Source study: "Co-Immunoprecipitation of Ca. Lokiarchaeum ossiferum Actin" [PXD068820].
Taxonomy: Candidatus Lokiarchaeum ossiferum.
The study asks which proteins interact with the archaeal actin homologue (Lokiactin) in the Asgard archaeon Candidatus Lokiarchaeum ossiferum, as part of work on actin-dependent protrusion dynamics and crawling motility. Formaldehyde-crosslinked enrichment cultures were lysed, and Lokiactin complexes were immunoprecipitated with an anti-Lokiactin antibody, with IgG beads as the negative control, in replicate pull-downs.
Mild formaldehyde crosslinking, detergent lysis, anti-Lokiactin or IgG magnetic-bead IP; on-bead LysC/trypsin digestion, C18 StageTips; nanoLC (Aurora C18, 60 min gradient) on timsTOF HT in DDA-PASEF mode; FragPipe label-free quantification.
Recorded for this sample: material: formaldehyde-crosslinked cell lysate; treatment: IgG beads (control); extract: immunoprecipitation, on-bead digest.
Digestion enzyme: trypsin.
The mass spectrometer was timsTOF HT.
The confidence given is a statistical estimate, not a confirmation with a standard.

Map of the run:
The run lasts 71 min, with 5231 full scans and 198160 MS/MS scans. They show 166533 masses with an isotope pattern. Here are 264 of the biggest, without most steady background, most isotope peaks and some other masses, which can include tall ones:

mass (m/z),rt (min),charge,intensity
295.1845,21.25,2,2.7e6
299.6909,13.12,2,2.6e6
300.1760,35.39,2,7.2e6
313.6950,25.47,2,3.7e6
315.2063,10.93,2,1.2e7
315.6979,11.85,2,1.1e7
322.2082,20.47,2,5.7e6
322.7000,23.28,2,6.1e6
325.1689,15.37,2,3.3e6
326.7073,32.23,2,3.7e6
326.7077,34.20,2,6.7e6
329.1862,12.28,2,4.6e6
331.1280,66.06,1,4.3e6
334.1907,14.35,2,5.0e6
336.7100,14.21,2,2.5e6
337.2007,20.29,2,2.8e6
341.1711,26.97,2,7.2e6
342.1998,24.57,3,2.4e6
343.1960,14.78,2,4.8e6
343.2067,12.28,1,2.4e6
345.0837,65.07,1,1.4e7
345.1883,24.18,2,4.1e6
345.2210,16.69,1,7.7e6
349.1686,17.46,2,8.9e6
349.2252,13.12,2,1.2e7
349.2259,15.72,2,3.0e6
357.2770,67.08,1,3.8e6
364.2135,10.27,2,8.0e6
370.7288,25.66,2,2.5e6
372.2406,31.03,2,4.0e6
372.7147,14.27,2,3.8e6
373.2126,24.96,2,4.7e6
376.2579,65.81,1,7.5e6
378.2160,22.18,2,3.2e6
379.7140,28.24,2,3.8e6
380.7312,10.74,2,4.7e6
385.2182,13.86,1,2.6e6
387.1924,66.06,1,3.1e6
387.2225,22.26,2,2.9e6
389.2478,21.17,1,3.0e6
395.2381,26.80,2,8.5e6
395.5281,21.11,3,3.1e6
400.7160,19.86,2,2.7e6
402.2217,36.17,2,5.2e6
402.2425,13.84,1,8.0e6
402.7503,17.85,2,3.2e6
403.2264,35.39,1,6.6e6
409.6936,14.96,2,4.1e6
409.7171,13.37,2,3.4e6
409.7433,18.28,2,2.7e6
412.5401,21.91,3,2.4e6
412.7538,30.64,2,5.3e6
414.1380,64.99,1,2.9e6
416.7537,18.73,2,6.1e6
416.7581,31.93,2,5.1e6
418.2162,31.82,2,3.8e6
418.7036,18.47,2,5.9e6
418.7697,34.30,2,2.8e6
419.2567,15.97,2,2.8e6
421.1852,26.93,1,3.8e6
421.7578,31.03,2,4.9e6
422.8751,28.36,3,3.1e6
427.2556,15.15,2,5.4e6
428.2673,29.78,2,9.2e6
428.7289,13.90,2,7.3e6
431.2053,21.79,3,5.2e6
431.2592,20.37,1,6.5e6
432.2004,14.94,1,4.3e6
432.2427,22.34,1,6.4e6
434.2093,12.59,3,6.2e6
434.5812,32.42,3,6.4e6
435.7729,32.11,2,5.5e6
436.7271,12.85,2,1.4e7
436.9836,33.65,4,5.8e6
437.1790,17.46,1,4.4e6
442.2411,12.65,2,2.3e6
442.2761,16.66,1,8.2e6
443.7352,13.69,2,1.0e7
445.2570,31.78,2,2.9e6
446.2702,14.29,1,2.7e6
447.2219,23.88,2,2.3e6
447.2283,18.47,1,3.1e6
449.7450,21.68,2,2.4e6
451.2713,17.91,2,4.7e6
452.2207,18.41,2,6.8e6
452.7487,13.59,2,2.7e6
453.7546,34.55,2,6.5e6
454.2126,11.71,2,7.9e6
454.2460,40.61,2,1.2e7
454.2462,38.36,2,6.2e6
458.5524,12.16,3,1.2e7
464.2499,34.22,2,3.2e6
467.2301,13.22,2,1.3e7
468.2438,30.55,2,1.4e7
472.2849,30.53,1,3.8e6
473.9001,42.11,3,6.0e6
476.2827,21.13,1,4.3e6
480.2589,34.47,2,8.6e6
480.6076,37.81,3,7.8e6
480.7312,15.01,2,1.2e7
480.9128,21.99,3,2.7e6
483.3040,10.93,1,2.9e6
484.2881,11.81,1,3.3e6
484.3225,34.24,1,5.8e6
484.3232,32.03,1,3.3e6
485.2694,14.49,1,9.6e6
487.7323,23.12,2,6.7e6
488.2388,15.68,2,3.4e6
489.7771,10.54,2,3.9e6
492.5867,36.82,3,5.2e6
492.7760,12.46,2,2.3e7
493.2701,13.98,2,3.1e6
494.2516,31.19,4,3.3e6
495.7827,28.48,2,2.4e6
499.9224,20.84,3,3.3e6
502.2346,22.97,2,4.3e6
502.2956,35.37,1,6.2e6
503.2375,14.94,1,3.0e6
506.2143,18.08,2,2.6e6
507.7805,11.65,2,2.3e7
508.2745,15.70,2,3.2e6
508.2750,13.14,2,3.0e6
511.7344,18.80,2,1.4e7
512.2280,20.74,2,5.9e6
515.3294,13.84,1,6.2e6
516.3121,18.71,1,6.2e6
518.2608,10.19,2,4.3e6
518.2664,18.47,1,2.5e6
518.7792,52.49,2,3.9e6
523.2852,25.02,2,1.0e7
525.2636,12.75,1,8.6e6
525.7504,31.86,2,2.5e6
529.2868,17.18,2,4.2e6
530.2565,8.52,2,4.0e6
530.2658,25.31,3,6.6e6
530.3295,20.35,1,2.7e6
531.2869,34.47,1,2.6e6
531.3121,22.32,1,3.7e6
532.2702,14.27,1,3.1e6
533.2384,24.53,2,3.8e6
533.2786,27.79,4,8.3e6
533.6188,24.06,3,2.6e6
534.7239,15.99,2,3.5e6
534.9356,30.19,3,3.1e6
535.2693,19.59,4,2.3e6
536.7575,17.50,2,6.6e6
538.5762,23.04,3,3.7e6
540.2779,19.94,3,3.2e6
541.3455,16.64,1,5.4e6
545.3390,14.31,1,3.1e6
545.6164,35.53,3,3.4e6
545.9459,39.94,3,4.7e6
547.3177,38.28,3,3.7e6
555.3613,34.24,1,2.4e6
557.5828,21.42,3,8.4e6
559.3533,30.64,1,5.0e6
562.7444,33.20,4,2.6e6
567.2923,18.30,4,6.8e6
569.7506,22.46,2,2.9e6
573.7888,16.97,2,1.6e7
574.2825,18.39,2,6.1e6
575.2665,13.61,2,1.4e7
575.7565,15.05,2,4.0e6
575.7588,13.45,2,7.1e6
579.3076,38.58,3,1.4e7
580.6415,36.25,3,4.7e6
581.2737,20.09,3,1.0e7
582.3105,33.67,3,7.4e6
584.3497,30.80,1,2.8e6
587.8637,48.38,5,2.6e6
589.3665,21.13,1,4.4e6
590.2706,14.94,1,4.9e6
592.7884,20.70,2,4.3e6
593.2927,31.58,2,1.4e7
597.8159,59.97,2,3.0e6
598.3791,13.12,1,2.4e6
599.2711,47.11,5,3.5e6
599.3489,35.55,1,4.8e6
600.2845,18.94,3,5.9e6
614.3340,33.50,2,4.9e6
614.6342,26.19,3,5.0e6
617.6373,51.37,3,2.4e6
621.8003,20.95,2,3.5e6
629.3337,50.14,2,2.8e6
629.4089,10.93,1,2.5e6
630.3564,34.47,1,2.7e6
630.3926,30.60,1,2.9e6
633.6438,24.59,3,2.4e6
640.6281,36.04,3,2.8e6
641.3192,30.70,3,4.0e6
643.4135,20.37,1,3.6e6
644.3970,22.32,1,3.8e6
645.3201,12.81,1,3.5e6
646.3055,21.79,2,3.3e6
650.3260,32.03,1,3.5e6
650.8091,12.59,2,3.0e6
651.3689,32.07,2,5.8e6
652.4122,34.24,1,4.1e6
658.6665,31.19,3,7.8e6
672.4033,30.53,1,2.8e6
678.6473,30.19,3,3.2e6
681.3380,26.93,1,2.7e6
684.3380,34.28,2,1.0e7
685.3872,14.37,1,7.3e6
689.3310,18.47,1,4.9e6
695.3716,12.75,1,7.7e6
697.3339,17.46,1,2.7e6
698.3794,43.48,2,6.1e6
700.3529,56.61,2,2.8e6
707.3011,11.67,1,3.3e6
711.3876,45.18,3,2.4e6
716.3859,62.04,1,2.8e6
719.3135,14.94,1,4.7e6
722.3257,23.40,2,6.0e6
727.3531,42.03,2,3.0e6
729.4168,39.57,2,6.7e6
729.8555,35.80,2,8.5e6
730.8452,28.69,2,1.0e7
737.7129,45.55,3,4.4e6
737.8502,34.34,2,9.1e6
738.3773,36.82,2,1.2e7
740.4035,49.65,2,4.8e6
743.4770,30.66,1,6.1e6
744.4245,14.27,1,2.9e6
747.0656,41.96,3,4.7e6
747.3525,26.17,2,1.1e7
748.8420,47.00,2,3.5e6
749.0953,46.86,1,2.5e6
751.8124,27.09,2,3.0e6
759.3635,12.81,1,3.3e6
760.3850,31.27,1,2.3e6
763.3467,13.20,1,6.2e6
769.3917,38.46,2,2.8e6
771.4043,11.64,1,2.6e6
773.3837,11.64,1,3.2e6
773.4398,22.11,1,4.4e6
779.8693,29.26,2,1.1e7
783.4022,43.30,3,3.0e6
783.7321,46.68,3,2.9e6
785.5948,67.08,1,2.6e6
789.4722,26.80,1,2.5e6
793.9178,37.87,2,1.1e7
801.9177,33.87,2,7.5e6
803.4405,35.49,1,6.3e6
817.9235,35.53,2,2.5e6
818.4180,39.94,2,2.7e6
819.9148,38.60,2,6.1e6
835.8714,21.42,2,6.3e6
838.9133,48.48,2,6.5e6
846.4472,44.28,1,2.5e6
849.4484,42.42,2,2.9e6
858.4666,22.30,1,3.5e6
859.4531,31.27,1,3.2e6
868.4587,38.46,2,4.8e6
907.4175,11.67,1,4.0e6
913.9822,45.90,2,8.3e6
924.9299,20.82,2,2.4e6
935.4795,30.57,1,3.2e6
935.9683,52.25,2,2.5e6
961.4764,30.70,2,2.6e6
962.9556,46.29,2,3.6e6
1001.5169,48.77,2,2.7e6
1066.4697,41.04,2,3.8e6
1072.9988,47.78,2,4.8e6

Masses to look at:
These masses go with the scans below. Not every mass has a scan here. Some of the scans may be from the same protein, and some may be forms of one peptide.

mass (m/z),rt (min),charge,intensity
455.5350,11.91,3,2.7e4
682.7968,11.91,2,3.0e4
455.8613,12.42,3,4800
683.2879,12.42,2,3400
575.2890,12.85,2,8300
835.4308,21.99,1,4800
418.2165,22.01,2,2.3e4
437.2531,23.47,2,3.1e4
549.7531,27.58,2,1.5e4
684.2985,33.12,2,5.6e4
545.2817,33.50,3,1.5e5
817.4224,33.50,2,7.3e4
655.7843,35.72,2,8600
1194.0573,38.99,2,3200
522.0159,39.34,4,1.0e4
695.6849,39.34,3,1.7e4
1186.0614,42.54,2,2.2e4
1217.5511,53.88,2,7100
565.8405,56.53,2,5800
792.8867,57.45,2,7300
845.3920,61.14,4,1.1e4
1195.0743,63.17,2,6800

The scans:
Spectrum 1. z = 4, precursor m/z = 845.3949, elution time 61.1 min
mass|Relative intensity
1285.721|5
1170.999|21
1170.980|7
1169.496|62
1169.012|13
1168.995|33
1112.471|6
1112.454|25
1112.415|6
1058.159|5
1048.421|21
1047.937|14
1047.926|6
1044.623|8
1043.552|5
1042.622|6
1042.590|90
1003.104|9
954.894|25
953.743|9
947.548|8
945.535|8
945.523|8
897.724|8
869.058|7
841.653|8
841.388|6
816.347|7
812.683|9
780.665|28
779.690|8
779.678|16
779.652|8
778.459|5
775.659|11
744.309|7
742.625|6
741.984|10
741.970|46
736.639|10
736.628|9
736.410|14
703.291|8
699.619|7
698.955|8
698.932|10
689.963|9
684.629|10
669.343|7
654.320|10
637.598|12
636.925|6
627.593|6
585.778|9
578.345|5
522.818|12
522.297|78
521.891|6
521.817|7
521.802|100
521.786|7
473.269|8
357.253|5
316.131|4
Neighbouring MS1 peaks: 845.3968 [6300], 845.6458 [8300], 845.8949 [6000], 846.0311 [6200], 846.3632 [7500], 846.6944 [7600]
Rank 1: C[Carbamidomethyl]RDDRPEIQC[Carbamidomethyl]WDNYWELPPASVSFPIK
Confidence: fairly confident, 90%
Ion assignments: 316.131 -> internal WE; 357.253 -> y3; 473.269 -> y9^2+; 521.802 -> y10^2+; 578.345 -> y11^2+; 585.778 -> b9^2+; 636.925 -> b14^3+; 698.955 -> b15^3+; 703.291 -> b5; 741.970 -> b16^3+; 779.678 -> b17^3+; 816.347 -> b12^2+; 945.535 -> y9; 954.894 -> b14^2+; 1042.590 -> y10; 1047.926 -> b15^2+; 1112.454 -> b16^2+; 1168.995 -> b17^2+; 1169.496 -> b17^2+ 13C

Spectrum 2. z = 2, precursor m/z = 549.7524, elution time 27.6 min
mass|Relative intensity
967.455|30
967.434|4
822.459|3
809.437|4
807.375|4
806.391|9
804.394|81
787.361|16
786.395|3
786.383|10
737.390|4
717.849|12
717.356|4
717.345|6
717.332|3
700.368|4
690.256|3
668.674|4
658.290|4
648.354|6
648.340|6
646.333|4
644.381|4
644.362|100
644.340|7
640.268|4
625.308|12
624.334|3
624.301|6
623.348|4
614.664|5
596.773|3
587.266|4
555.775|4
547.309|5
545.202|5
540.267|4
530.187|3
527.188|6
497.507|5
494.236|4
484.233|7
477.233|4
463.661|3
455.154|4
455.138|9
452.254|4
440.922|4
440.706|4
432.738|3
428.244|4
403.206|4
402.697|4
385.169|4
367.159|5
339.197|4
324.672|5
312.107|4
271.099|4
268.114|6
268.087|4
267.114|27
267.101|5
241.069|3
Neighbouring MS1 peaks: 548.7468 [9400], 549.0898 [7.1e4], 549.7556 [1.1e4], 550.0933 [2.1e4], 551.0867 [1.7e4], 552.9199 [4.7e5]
Rank 1: MYC[Carbamidomethyl]PEGTIK
Confidence: confident, 98%
Ion assignments: 267.114 -> a2; 385.169 -> internal PEGT; 402.697 -> y7^2+; 455.138 -> b3; 484.233 -> y8^2+; 547.309 -> y5; 644.362 -> y6; 786.383 -> y7-18; 787.361 -> y7-17; 804.394 -> y7; 967.455 -> y8

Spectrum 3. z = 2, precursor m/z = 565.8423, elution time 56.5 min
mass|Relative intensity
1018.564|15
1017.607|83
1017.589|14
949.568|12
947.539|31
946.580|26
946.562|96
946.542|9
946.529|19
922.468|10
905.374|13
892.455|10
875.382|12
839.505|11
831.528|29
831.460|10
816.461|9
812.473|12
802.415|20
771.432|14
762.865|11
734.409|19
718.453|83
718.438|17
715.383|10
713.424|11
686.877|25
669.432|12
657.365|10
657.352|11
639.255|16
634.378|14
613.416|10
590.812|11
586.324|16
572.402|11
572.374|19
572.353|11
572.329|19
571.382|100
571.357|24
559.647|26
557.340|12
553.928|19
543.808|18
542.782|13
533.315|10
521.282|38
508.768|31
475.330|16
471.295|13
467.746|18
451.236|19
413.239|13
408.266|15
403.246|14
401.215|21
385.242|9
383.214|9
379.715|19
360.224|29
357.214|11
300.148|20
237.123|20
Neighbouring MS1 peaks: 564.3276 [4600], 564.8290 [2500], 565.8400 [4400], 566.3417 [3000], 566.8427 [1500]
Rank 1: LADLFPIITK
Confidence: confident, 99%
Ion assignments: 385.242 -> a4; 413.239 -> b4; 471.295 -> internal LFPI; 557.340 -> precursor-17^2+; 571.382 -> y5; 657.365 -> b6; 718.453 -> y6; 831.528 -> y7; 946.562 -> y8; 1017.589 -> y9

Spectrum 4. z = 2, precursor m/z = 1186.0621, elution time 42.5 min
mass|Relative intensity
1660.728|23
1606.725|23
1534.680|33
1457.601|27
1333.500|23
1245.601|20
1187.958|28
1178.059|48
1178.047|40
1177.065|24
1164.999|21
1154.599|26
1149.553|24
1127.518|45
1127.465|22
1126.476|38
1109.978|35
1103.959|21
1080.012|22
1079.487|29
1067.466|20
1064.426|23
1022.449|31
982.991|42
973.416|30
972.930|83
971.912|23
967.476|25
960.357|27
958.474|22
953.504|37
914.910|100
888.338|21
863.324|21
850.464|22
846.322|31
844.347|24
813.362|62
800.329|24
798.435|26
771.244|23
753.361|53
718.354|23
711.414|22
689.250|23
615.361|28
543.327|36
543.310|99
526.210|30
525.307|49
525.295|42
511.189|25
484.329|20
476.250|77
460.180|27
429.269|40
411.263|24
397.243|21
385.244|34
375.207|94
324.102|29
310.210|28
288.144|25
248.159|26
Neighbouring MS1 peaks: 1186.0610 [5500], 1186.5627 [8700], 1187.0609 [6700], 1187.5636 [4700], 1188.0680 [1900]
Rank 1: TIITNPASC[Carbamidomethyl]STVC[Carbamidomethyl]GGVGGYTPMK
Confidence: fairly confident, 90%
Ion assignments: 310.210 -> b3-18; 375.207 -> y3; 411.263 -> b4-18; 429.269 -> b4; 476.250 -> y4; 525.307 -> b5-18; 543.310 -> b5; 711.414 -> b7; 753.361 -> y7; 798.435 -> b8; 914.910 -> y18^2+; 958.474 -> b9; 971.912 -> y19^2+; 1022.449 -> y20^2+; 1177.065 -> precursor-18^2+; 1245.601 -> b12; 1660.728 -> y16

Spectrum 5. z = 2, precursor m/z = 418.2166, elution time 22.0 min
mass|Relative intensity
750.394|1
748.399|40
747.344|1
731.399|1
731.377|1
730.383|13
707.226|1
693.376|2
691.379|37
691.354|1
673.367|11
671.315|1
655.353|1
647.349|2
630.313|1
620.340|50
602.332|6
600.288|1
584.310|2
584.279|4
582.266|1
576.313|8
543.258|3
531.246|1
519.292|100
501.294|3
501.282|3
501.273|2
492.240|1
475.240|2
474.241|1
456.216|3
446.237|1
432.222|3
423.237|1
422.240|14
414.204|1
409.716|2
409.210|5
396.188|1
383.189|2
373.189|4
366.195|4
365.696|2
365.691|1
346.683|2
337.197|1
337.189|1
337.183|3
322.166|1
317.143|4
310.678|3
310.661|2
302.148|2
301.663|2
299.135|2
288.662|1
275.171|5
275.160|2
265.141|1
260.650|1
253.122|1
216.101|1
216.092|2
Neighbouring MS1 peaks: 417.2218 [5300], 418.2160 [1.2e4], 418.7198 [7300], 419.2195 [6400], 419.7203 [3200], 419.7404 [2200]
Rank 1: SGATPFGAK
Confidence: confident, 99%
Ion assignments: 216.101 -> b3; 275.171 -> y3; 299.135 -> b4-18; 302.148 -> internal PFG; 310.678 -> y6^2+; 317.143 -> b4; 337.189 -> y7-18^2+; 365.696 -> y8-18^2+; 366.195 -> y8-17^2+; 373.189 -> internal PFGA; 396.188 -> b5-18; 409.210 -> precursor-18^2+; 414.204 -> b5; 422.240 -> y4; 519.292 -> y5; 543.258 -> b6-18; 602.332 -> y6-18; 620.340 -> y6; 671.315 -> b8-18; 673.367 -> y7-18; 691.379 -> y7; 730.383 -> y8-18; 731.377 -> y8-17; 748.399 -> y8

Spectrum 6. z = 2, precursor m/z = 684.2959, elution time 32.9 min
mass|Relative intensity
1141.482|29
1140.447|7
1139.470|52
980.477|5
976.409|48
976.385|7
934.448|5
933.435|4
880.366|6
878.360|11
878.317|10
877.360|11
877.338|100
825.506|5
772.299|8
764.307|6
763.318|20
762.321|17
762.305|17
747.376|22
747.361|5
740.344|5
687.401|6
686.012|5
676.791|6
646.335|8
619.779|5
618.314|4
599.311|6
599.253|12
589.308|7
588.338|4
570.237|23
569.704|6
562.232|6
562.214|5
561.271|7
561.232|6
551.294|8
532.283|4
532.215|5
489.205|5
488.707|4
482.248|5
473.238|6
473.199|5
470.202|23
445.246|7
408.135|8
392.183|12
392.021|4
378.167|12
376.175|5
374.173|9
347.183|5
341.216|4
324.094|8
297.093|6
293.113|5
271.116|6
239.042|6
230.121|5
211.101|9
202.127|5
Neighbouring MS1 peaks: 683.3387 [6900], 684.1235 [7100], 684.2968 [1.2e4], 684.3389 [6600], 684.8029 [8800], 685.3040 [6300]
Rank 1: EVYVDYEYC[Carbamidomethyl]K
Confidence: confident, 99%
Ion assignments: 293.113 -> internal YE; 374.173 -> b3-18; 378.167 -> internal YVD; 392.183 -> b3; 470.202 -> y3; 473.238 -> b4-18; 488.707 -> y7^2+; 489.205 -> y7^2+ 13C; 561.232 -> y8-18^2+; 570.237 -> y8^2+; 599.253 -> y4; 619.779 -> y9^2+; 762.305 -> y5; 877.338 -> y6; 880.366 -> b7-18; 976.409 -> y7; 1139.470 -> y8

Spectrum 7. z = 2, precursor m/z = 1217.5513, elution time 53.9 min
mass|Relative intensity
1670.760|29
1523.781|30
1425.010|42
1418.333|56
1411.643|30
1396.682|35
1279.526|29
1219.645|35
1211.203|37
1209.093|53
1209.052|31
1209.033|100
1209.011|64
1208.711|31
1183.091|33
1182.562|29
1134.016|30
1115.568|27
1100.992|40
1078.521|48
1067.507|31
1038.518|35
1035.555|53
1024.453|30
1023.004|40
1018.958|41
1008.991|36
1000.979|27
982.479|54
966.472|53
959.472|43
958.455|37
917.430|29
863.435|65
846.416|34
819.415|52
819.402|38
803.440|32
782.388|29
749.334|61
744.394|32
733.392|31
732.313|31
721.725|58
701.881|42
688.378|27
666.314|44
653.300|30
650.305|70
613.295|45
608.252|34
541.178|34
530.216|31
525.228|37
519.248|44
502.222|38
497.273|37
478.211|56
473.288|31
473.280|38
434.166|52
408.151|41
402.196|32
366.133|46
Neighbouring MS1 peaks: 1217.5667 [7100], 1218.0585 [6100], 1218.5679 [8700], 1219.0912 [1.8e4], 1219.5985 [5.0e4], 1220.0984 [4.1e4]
Rank 1: GDNFIFAC[Carbamidomethyl]VNNEAYMNTGIQR
Confidence: fairly confident, 90%
Ion assignments: 434.166 -> b4; 473.280 -> y4; 530.216 -> b5-17; 688.378 -> y6; 819.415 -> y7; 982.479 -> y8; 1000.979 -> y17^2+; 1024.453 -> b9; 1182.562 -> y10; 1209.033 -> precursor-17^2+

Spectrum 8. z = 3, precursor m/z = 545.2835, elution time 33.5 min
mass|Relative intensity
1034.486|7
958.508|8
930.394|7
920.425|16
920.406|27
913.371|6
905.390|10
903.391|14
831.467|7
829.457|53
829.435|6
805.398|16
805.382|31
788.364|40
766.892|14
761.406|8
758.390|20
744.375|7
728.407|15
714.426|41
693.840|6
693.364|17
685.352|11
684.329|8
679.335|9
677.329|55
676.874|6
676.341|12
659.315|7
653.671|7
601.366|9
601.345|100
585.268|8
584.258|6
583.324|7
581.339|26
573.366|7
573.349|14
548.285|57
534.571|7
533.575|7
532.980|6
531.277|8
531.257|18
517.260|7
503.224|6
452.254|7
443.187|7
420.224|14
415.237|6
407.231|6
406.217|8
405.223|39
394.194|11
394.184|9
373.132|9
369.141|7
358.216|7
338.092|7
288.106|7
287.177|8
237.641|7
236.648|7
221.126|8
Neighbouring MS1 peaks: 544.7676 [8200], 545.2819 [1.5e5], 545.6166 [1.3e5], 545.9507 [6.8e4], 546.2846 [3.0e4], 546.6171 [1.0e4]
Rank 1: TFRPVIDQEQC[Carbamidomethyl]IK
Confidence: confident, 99%
Ion assignments: 221.126 -> a2; 394.194 -> y6-18^2+; 405.223 -> b3; 415.237 -> b7^2+; 420.224 -> y3; 517.260 -> y8^2+; 531.257 -> y4-17; 548.285 -> y4; 573.349 -> a5; 583.324 -> b5-18; 601.345 -> b5; 659.315 -> y5-18; 677.329 -> y5; 693.364 -> y11^2+; 714.426 -> b6; 744.375 -> b12^2+; 758.390 -> y12-17^2+; 766.892 -> y12^2+; 788.364 -> y6-17; 805.382 -> y6; 829.457 -> b7; 903.391 -> y7-17; 920.406 -> y7

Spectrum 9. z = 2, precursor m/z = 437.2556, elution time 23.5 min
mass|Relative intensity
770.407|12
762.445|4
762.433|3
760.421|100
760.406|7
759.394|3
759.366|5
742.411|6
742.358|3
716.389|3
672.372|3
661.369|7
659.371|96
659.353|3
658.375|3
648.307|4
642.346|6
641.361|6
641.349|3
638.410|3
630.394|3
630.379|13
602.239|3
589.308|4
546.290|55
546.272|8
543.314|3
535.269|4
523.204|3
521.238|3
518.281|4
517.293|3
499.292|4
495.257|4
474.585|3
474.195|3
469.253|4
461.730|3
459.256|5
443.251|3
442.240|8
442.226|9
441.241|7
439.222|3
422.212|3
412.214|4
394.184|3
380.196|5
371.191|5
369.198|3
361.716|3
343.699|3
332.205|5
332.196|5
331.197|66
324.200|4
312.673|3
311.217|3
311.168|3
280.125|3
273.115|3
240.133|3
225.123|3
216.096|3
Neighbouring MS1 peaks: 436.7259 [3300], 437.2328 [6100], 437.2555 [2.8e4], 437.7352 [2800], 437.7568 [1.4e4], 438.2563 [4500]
Rank 1: LTISQPSK
Confidence: confident, 99%
Ion assignments: 216.096 -> internal SQ; 331.197 -> y3; 441.241 -> y4-18; 442.226 -> y4-17; 459.256 -> y4; 543.314 -> b5; 546.290 -> y5; 641.361 -> y6-18; 642.346 -> y6-17; 659.371 -> y6; 742.411 -> y7-18; 760.421 -> y7

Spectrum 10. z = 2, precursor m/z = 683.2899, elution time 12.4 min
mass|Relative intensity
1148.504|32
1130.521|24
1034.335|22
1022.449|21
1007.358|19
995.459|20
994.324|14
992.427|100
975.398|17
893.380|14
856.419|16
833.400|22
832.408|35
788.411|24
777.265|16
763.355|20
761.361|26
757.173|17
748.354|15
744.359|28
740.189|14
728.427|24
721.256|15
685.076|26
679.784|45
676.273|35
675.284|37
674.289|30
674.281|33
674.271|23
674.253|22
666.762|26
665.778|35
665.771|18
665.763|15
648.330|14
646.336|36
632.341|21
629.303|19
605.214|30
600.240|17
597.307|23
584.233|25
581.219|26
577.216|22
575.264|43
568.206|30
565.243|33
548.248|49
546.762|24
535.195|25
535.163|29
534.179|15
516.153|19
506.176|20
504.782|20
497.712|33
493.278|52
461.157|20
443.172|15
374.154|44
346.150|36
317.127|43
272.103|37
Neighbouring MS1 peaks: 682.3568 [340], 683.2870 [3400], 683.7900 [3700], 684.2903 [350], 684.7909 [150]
Rank 1: GC[Carbamidomethyl]GVC[Carbamidomethyl]AN[Deamidated]NC[Carbamidomethyl]PKK
Confidence: confident, 99%
Ion assignments: 317.127 -> internal C[Carbamidomethyl]GV; 374.154 -> b4; 534.179 -> b5; 605.214 -> b6; 629.303 -> y5-17; 646.336 -> y5; 674.281 -> precursor-18^2+; 761.361 -> y6; 832.408 -> y7; 975.398 -> y8-17; 992.427 -> y8; 994.324 -> b9; 1148.504 -> y10

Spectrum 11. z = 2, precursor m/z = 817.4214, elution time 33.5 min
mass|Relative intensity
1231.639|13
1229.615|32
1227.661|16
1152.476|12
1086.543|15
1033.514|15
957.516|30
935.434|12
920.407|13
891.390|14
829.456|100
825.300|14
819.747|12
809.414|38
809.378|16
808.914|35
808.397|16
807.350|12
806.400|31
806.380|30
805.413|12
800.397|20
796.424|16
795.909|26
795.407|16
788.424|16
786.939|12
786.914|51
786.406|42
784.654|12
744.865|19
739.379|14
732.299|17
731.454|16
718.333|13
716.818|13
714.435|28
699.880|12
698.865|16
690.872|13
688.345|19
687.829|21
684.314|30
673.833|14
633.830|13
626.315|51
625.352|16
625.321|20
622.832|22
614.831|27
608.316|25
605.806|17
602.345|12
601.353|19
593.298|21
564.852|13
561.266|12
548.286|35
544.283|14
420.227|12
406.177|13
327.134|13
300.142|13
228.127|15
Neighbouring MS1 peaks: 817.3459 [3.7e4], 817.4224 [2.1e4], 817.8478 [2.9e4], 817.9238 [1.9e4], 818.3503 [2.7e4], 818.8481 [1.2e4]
Same neutral mass as scan 8, in a different charge state and at about the same time. The peaks in common include that scan's b5, b6, b7, y3, y4 and y7.
Rank 1: TFRPVIDQEQC[Carbamidomethyl]IK
Confidence: confident, 99%
Ion assignments: 420.227 -> y3; 548.286 -> y4; 601.353 -> b5; 687.829 -> b11^2+; 714.435 -> b6; 808.914 -> precursor-17^2+; 809.414 -> precursor-17^2+ 13C; 829.456 -> b7; 920.407 -> y7; 957.516 -> b8; 1033.514 -> y8; 1086.543 -> b9; 1229.615 -> y10

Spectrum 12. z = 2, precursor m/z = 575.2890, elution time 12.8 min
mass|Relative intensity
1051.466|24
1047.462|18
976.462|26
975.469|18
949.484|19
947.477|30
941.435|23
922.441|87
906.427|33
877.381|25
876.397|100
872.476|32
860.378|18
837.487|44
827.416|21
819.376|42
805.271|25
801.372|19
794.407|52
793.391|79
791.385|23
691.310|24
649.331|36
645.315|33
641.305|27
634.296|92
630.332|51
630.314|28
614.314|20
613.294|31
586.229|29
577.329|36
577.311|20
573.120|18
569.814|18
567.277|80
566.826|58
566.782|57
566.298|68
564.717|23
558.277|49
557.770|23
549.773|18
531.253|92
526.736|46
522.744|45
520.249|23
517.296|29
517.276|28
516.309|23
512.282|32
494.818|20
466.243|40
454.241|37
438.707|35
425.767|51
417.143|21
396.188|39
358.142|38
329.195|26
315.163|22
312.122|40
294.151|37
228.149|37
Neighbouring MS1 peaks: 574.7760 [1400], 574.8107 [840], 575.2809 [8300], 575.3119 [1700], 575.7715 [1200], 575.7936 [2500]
Rank 1: AREYNGQGVR
Confidence: confident, 99%
Ion assignments: 228.149 -> b2; 329.195 -> a3; 438.707 -> b8^2+; 520.249 -> b4; 531.253 -> y9-17^2+; 566.782 -> precursor-17^2+; 630.332 -> y6; 634.296 -> b5; 691.310 -> b6; 791.385 -> a7; 793.391 -> y7; 801.372 -> b7-18; 819.376 -> b7; 876.397 -> b8; 922.441 -> y8; 947.477 -> a9; 975.469 -> b9

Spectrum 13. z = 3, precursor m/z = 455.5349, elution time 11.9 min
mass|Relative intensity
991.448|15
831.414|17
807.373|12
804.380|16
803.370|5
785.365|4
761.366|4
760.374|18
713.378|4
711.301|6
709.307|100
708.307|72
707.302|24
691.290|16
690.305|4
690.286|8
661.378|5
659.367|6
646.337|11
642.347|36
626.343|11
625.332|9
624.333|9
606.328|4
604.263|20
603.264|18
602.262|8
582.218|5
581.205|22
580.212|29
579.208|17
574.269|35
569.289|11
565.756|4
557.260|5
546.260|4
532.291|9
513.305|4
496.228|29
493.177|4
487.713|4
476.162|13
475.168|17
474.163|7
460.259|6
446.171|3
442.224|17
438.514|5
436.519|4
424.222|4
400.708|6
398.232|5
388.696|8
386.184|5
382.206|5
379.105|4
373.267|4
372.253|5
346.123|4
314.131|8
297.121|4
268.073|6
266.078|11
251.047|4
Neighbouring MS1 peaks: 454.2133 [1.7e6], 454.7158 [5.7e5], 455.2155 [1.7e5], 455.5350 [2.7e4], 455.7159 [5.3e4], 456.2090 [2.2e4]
Relative to scan 10, this peptide measures about 0.98 Da lighter. The peaks in common include scan 10's y5. Moved by the same mass: scan 10's y6 to 760.374, y7 to 831.414, y8 to 991.448.
Rank 1: GC[Carbamidomethyl]GVC[Carbamidomethyl]ANNC[Carbamidomethyl]PKK
Confidence: confident, 99%
Ion assignments: 487.713 -> y8-17^2+; 496.228 -> y8^2+; 532.291 -> y4; 565.756 -> y10-17^2+; 574.269 -> y10^2+; 646.337 -> y5; 760.374 -> y6; 831.414 -> y7; 991.448 -> y8

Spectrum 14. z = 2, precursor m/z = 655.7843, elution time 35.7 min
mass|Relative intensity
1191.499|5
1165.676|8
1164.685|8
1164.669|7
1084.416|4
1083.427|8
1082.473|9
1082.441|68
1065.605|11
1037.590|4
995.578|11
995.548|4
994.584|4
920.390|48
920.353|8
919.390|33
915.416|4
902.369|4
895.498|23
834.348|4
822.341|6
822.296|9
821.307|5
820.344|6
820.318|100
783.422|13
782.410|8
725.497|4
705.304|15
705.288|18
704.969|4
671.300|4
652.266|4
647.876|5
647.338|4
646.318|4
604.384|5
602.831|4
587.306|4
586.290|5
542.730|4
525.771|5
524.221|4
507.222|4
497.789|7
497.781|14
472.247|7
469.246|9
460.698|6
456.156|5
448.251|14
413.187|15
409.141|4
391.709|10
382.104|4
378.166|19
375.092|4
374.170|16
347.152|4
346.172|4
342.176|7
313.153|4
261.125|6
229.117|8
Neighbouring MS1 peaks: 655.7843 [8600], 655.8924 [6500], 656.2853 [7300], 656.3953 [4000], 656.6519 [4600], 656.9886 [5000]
Relative to scan 6, this peptide measures about 57.02 Da lighter. Shifted by that mass: scan 6's y3 to 413.187, y5 to 705.288, y6 to 820.318, y7 to 919.390, y8 to 1082.441.
Rank 1: EVYVDYEYCK
Confidence: confident, 99%
Ion assignments: 229.117 -> b2; 374.170 -> b3-18; 378.166 -> internal YVD; 413.187 -> y3; 524.221 -> y4-18; 705.288 -> y5; 820.318 -> y6; 902.369 -> y7-17; 919.390 -> y7; 1082.441 -> y8

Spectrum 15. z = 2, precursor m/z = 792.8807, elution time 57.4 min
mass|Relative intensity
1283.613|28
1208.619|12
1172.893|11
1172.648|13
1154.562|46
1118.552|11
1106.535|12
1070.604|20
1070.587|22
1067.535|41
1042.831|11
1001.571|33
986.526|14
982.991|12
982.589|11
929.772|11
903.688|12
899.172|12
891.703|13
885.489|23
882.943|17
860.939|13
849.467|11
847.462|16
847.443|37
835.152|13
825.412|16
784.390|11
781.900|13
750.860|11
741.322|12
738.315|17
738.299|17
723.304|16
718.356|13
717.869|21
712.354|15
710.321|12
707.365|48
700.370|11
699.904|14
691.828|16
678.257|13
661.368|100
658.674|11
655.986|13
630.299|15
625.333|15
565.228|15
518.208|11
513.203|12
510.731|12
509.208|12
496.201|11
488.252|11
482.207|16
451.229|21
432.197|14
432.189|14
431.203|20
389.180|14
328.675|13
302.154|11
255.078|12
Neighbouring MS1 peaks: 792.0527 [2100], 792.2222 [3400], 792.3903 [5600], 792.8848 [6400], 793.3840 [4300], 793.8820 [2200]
Rank 1: MAVESGYWPLFER
Confidence: confident, 99%
Ion assignments: 302.154 -> b3; 431.203 -> b4; 451.229 -> y3; 661.368 -> y5; 691.828 -> y11^2+; 710.321 -> a7; 718.356 -> y12-18^2+; 738.315 -> b7; 847.443 -> y6; 1067.535 -> y8; 1154.562 -> y9; 1283.613 -> y10

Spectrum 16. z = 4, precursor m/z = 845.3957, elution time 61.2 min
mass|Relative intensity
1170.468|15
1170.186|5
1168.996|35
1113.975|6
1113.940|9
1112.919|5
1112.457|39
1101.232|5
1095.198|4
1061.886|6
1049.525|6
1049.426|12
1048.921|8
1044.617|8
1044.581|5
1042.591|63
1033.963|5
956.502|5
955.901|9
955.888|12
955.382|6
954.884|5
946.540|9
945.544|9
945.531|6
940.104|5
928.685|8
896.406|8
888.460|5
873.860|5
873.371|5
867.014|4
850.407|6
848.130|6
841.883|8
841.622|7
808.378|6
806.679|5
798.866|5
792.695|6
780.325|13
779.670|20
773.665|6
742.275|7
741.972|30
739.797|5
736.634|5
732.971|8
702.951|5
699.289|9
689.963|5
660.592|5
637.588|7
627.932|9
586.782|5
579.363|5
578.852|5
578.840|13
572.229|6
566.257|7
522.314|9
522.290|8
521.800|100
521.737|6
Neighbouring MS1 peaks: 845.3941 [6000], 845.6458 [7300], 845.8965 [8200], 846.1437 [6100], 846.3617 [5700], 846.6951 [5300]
The same precursor as scan 1 and at about the same time. Shared peaks include that scan's b14^2+, b16^2+, b16^3+, b17^2+, b17^3+, y9, y10 and y10^2+.
Rank 1: C[Carbamidomethyl]RDDRPEIQC[Carbamidomethyl]WDNYWELPPASVSFPIK
Confidence: tentative, 60%
Ion assignments: 521.737 -> b8^2+; 521.800 -> y10^2+; 741.972 -> b16^3+; 779.670 -> b17^3+; 873.371 -> b13^2+; 945.544 -> y9; 946.540 -> y9 13C; 954.884 -> b14^2+; 955.382 -> b14^2+ 13C; 955.888 -> b14^2+ 13C2; 1042.591 -> y10; 1112.457 -> b16^2+; 1168.996 -> b17^2+

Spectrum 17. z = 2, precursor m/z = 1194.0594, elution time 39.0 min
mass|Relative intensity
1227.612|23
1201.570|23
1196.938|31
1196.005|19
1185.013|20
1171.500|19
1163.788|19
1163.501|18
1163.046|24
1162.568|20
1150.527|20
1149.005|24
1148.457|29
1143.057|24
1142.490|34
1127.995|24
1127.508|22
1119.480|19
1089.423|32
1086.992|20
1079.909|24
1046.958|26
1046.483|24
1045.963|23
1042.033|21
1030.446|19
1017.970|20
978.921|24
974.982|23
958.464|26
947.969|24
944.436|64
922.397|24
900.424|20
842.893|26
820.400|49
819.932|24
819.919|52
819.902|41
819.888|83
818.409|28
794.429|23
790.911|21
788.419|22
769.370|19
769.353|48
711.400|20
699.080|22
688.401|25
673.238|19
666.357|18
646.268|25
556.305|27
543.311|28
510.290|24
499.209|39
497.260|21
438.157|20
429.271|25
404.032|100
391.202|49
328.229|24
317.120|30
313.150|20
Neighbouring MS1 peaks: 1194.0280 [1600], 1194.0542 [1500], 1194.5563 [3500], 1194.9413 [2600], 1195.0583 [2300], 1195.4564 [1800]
Relative to scan 4, this peptide measures about 15.99 Da heavier. Shared peaks include scan 4's b4, b5, b7 and b9. Shifted by that mass, divided by the ion's charge: scan 4's y3 to 391.202, y7 to 769.353, y20^2+ to 1030.446.
Rank 1: TIITNPASC[Carbamidomethyl]STVC[Carbamidomethyl]GGVGGYTPM[Oxidation]K
Confidence: fairly confident, 90%
Ion assignments: 328.229 -> b3; 391.202 -> y3; 429.271 -> b4; 543.311 -> b5; 711.400 -> b7; 769.353 -> y7; 958.464 -> b9; 1030.446 -> y20^2+; 1086.992 -> y21^2+; 1142.490 -> y11; 1227.612 -> b12-18

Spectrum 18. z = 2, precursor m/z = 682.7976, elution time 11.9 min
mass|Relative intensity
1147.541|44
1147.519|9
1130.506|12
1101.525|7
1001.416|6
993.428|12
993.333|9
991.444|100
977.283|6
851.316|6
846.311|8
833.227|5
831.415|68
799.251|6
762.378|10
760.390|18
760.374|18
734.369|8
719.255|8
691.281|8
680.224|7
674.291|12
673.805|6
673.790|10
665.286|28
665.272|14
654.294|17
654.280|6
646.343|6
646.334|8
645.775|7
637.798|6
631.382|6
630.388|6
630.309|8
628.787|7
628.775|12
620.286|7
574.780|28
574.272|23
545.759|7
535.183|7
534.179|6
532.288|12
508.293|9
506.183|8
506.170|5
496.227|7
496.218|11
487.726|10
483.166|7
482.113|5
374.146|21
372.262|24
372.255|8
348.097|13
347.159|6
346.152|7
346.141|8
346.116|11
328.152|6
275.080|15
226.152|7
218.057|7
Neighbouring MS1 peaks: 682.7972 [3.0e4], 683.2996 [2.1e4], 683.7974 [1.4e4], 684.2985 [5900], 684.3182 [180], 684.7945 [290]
Same neutral mass as scan 13, in a different charge state and at about the same time. The peaks in common include that scan's y4, y5, y6, y7, y8, y8^2+ and y10^2+.
Rank 1: GC[Carbamidomethyl]GVC[Carbamidomethyl]ANNC[Carbamidomethyl]PKK
Confidence: confident, 99%
Ion assignments: 218.057 -> b2; 275.080 -> b3; 346.116 -> internal C[Carbamidomethyl]AN; 346.152 -> a4; 372.262 -> y3; 374.146 -> b4; 496.227 -> y8^2+; 506.183 -> a5; 532.288 -> y4; 534.179 -> b5; 545.759 -> y9^2+; 574.272 -> y10^2+; 645.775 -> y11-17^2+; 646.334 -> y5; 654.280 -> y11^2+; 673.790 -> precursor-18^2+; 674.291 -> precursor-17^2+; 719.255 -> b7; 760.374 -> y6; 831.415 -> y7; 991.444 -> y8; 993.333 -> b9; 1130.506 -> y10-17; 1147.541 -> y10

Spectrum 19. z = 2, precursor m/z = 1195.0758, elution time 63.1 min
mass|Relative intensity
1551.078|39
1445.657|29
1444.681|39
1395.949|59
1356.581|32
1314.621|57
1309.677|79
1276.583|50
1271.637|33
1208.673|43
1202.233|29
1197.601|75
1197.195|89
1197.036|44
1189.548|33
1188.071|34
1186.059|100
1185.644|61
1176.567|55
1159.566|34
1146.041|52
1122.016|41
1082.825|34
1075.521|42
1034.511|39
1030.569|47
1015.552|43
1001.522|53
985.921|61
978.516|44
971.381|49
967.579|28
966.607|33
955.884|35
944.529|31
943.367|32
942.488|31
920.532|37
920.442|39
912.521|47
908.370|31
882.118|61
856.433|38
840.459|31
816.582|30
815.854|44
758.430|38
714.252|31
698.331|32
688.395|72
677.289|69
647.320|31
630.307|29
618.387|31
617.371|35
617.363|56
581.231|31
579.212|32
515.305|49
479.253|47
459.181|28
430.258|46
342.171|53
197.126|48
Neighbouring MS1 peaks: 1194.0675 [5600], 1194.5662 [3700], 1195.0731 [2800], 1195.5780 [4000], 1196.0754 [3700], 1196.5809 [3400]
Rank 1: VPAFYC[Carbamidomethyl]C[Carbamidomethyl]FETVAANAAGASAALK
Confidence: tentative, 60%
Ion assignments: 197.126 -> b2; 617.363 -> y7; 688.395 -> y8; 944.529 -> y11; 1015.552 -> y12; 1186.059 -> precursor-18^2+; 1356.581 -> b11-18

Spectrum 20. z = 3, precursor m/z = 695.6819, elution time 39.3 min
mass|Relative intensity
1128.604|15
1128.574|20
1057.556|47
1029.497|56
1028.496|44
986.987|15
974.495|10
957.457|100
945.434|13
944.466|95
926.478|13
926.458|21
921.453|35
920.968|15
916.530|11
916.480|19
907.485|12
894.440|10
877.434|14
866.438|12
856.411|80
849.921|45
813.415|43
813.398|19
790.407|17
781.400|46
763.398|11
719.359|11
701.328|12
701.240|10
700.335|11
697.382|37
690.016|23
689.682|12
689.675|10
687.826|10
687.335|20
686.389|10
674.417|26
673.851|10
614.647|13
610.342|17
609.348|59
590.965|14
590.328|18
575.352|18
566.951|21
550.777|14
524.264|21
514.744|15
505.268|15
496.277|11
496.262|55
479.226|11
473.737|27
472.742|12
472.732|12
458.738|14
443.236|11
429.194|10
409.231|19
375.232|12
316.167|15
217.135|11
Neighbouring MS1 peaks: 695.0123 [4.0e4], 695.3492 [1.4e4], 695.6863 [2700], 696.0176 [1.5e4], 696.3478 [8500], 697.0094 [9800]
Rank 1: IMAAHGLSYIATC[Carbamidomethyl]SISHPR
Confidence: confident, 99%
Ion assignments: 217.135 -> a2; 316.167 -> b3; 409.231 -> y3; 472.732 -> b9^2+; 479.226 -> y8^2+; 496.262 -> y4; 514.744 -> y9^2+; 524.264 -> b5; 609.348 -> y5; 687.335 -> y12-18^2+; 687.826 -> y12-17^2+; 689.682 -> precursor-18^3+; 690.016 -> precursor-17^3+; 763.398 -> b8-18; 781.400 -> b8; 849.921 -> y15^2+; 856.411 -> y7; 920.968 -> y17^2+; 926.458 -> b9-18; 944.466 -> b9; 957.457 -> y8; 1028.496 -> y9; 1029.497 -> y9 13C; 1057.556 -> b10; 1128.574 -> b11

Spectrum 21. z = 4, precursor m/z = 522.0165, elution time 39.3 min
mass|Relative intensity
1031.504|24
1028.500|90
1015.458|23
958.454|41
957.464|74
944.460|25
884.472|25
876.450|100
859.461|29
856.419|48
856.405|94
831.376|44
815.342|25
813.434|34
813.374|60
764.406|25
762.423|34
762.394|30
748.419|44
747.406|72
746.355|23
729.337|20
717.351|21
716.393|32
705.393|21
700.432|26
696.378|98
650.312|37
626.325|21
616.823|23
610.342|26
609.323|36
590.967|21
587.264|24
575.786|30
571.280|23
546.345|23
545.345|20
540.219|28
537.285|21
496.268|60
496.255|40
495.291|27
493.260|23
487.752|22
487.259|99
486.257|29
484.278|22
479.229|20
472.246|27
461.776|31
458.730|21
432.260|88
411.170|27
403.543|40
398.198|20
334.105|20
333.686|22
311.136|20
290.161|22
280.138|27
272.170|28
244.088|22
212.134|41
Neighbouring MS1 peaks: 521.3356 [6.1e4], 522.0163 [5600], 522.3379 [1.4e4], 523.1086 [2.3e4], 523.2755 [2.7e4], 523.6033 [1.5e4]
The same neutral mass as scan 20, in a different charge state and at about the same time. The peaks in common include scan 20's b9, y4, y7, y8, y8^2+ and y9.
Rank 1: IMAAHGLSYIATC[Carbamidomethyl]SISHPR
Confidence: fairly confident, 90%
Ion assignments: 272.170 -> y2; 280.138 -> internal AAH; 479.229 -> y8^2+; 496.268 -> y4; 696.378 -> y6; 856.405 -> y7; 876.450 -> y16-18^2+; 944.460 -> b9; 957.464 -> y8; 1028.500 -> y9

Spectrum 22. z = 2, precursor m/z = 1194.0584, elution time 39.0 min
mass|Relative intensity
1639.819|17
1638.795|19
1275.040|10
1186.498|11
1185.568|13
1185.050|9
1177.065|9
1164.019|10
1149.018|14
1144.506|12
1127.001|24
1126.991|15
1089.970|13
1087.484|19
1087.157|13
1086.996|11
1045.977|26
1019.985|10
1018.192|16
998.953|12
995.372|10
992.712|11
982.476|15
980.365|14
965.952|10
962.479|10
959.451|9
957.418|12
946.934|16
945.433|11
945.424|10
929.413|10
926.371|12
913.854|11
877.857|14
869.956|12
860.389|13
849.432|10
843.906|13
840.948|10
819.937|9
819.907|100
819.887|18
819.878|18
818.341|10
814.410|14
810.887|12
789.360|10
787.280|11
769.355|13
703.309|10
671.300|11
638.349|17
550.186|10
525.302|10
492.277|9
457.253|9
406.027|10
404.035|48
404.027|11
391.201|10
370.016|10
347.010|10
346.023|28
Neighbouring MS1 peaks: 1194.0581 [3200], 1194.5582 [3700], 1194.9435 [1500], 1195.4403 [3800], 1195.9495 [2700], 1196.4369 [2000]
Same precursor as scan 17 and at about the same time. Recurring here: scan 17's y3, y7 and y21^2+.
Rank 1: TIITNPASC[Carbamidomethyl]STVC[Carbamidomethyl]GGVGGYTPM[Oxidation]K
Confidence: tentative, 60%
Ion assignments: 391.201 -> y3; 525.302 -> b5-18; 769.355 -> y7; 982.476 -> y10; 1086.996 -> y21^2+; 1185.050 -> precursor-18^2+

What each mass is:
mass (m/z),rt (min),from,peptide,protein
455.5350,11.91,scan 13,GC[Carbamidomethyl]GVC[Carbamidomethyl]ANNC[Carbamidomethyl]PKK,Ion-translocating oxidoreductase complex subunit B (A0ABY6HRK4)
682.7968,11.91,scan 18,GC[Carbamidomethyl]GVC[Carbamidomethyl]ANNC[Carbamidomethyl]PKK,Ion-translocating oxidoreductase complex subunit B (A0ABY6HRK4)
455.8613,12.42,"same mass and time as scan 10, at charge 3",GC[Carbamidomethyl]GVC[Carbamidomethyl]AN[Deamidated]NC[Carbamidomethyl]PKK,Ion-translocating oxidoreductase complex subunit B (A0ABY6HRK4)
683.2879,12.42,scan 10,GC[Carbamidomethyl]GVC[Carbamidomethyl]AN[Deamidated]NC[Carbamidomethyl]PKK,Ion-translocating oxidoreductase complex subunit B (A0ABY6HRK4)
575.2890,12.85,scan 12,AREYNGQGVR,Pyruvate synthase subunit PorB (A0ABY6HR71)
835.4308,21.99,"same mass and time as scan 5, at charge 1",SGATPFGAK,Pyruvate synthase subunit PorB (A0ABY6HR71)
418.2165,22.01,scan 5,SGATPFGAK,Pyruvate synthase subunit PorB (A0ABY6HR71)
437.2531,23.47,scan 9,LTISQPSK,Pyruvate synthase subunit PorB (A0ABY6HR71)
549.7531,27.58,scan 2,MYC[Carbamidomethyl]PEGTIK,Ion-translocating oxidoreductase complex subunit B (A0ABY6HRK4)
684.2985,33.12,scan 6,EVYVDYEYC[Carbamidomethyl]K,Ion-translocating oxidoreductase complex subunit B (A0ABY6HRK4)
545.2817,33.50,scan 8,TFRPVIDQEQC[Carbamidomethyl]IK,Ion-translocating oxidoreductase complex subunit B (A0ABY6HRK4)
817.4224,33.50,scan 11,TFRPVIDQEQC[Carbamidomethyl]IK,Ion-translocating oxidoreductase complex subunit B (A0ABY6HRK4)
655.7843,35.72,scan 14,EVYVDYEYCK,Ion-translocating oxidoreductase complex subunit B (A0ABY6HRK4)
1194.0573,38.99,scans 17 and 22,TIITNPASC[Carbamidomethyl]STVC[Carbamidomethyl]GGVGGYTPM[Oxidation]K,Pyruvate synthase subunit PorB (A0ABY6HR71)
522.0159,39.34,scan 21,IMAAHGLSYIATC[Carbamidomethyl]SISHPR,Pyruvate synthase subunit PorB (A0ABY6HR71)
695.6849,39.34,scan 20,IMAAHGLSYIATC[Carbamidomethyl]SISHPR,Pyruvate synthase subunit PorB (A0ABY6HR71)
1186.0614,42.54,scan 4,TIITNPASC[Carbamidomethyl]STVC[Carbamidomethyl]GGVGGYTPMK,Pyruvate synthase subunit PorB (A0ABY6HR71)
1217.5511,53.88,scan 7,GDNFIFAC[Carbamidomethyl]VNNEAYMNTGIQR,Pyruvate synthase subunit PorB (A0ABY6HR71)
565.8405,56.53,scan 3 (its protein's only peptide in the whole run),LADLFPIITK,DUF354 domain-containing protein (A0ABY6HXQ1) (rests on one peptide)
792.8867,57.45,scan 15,MAVESGYWPLFER,Pyruvate synthase subunit PorB (A0ABY6HR71)
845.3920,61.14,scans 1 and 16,C[Carbamidomethyl]RDDRPEIQC[Carbamidomethyl]WDNYWELPPASVSFPIK,Ion-translocating oxidoreductase complex subunit B (A0ABY6HRK4)
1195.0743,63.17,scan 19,VPAFYC[Carbamidomethyl]C[Carbamidomethyl]FETVAANAAGASAALK (uncertain),"Pyruvate synthase subunit PorB (A0ABY6HR71), if the peptide is right"

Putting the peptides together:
- Scans 1, 2, 6, 8, 10, 11, 13, 14 and 18: 5 peptides of Ion-translocating oxidoreductase complex subunit B (NEF87_002420, A0ABY6HRK4). These scans cover residues 12-38, 49-61, 67-75 and 82-103 of its 112 residues. Scan 16 may belong here too.
- Scans 4, 5, 7, 9, 12, 15, 17, 20 and 21: 7 peptides of Pyruvate synthase subunit PorB (NEF87_002288, A0ABY6HR71). These scans cover residues 41-63, 120-149, 168-186, 195-204, 229-241 and 246-253 of its 307 residues. Scans 19 and 22 may belong here too.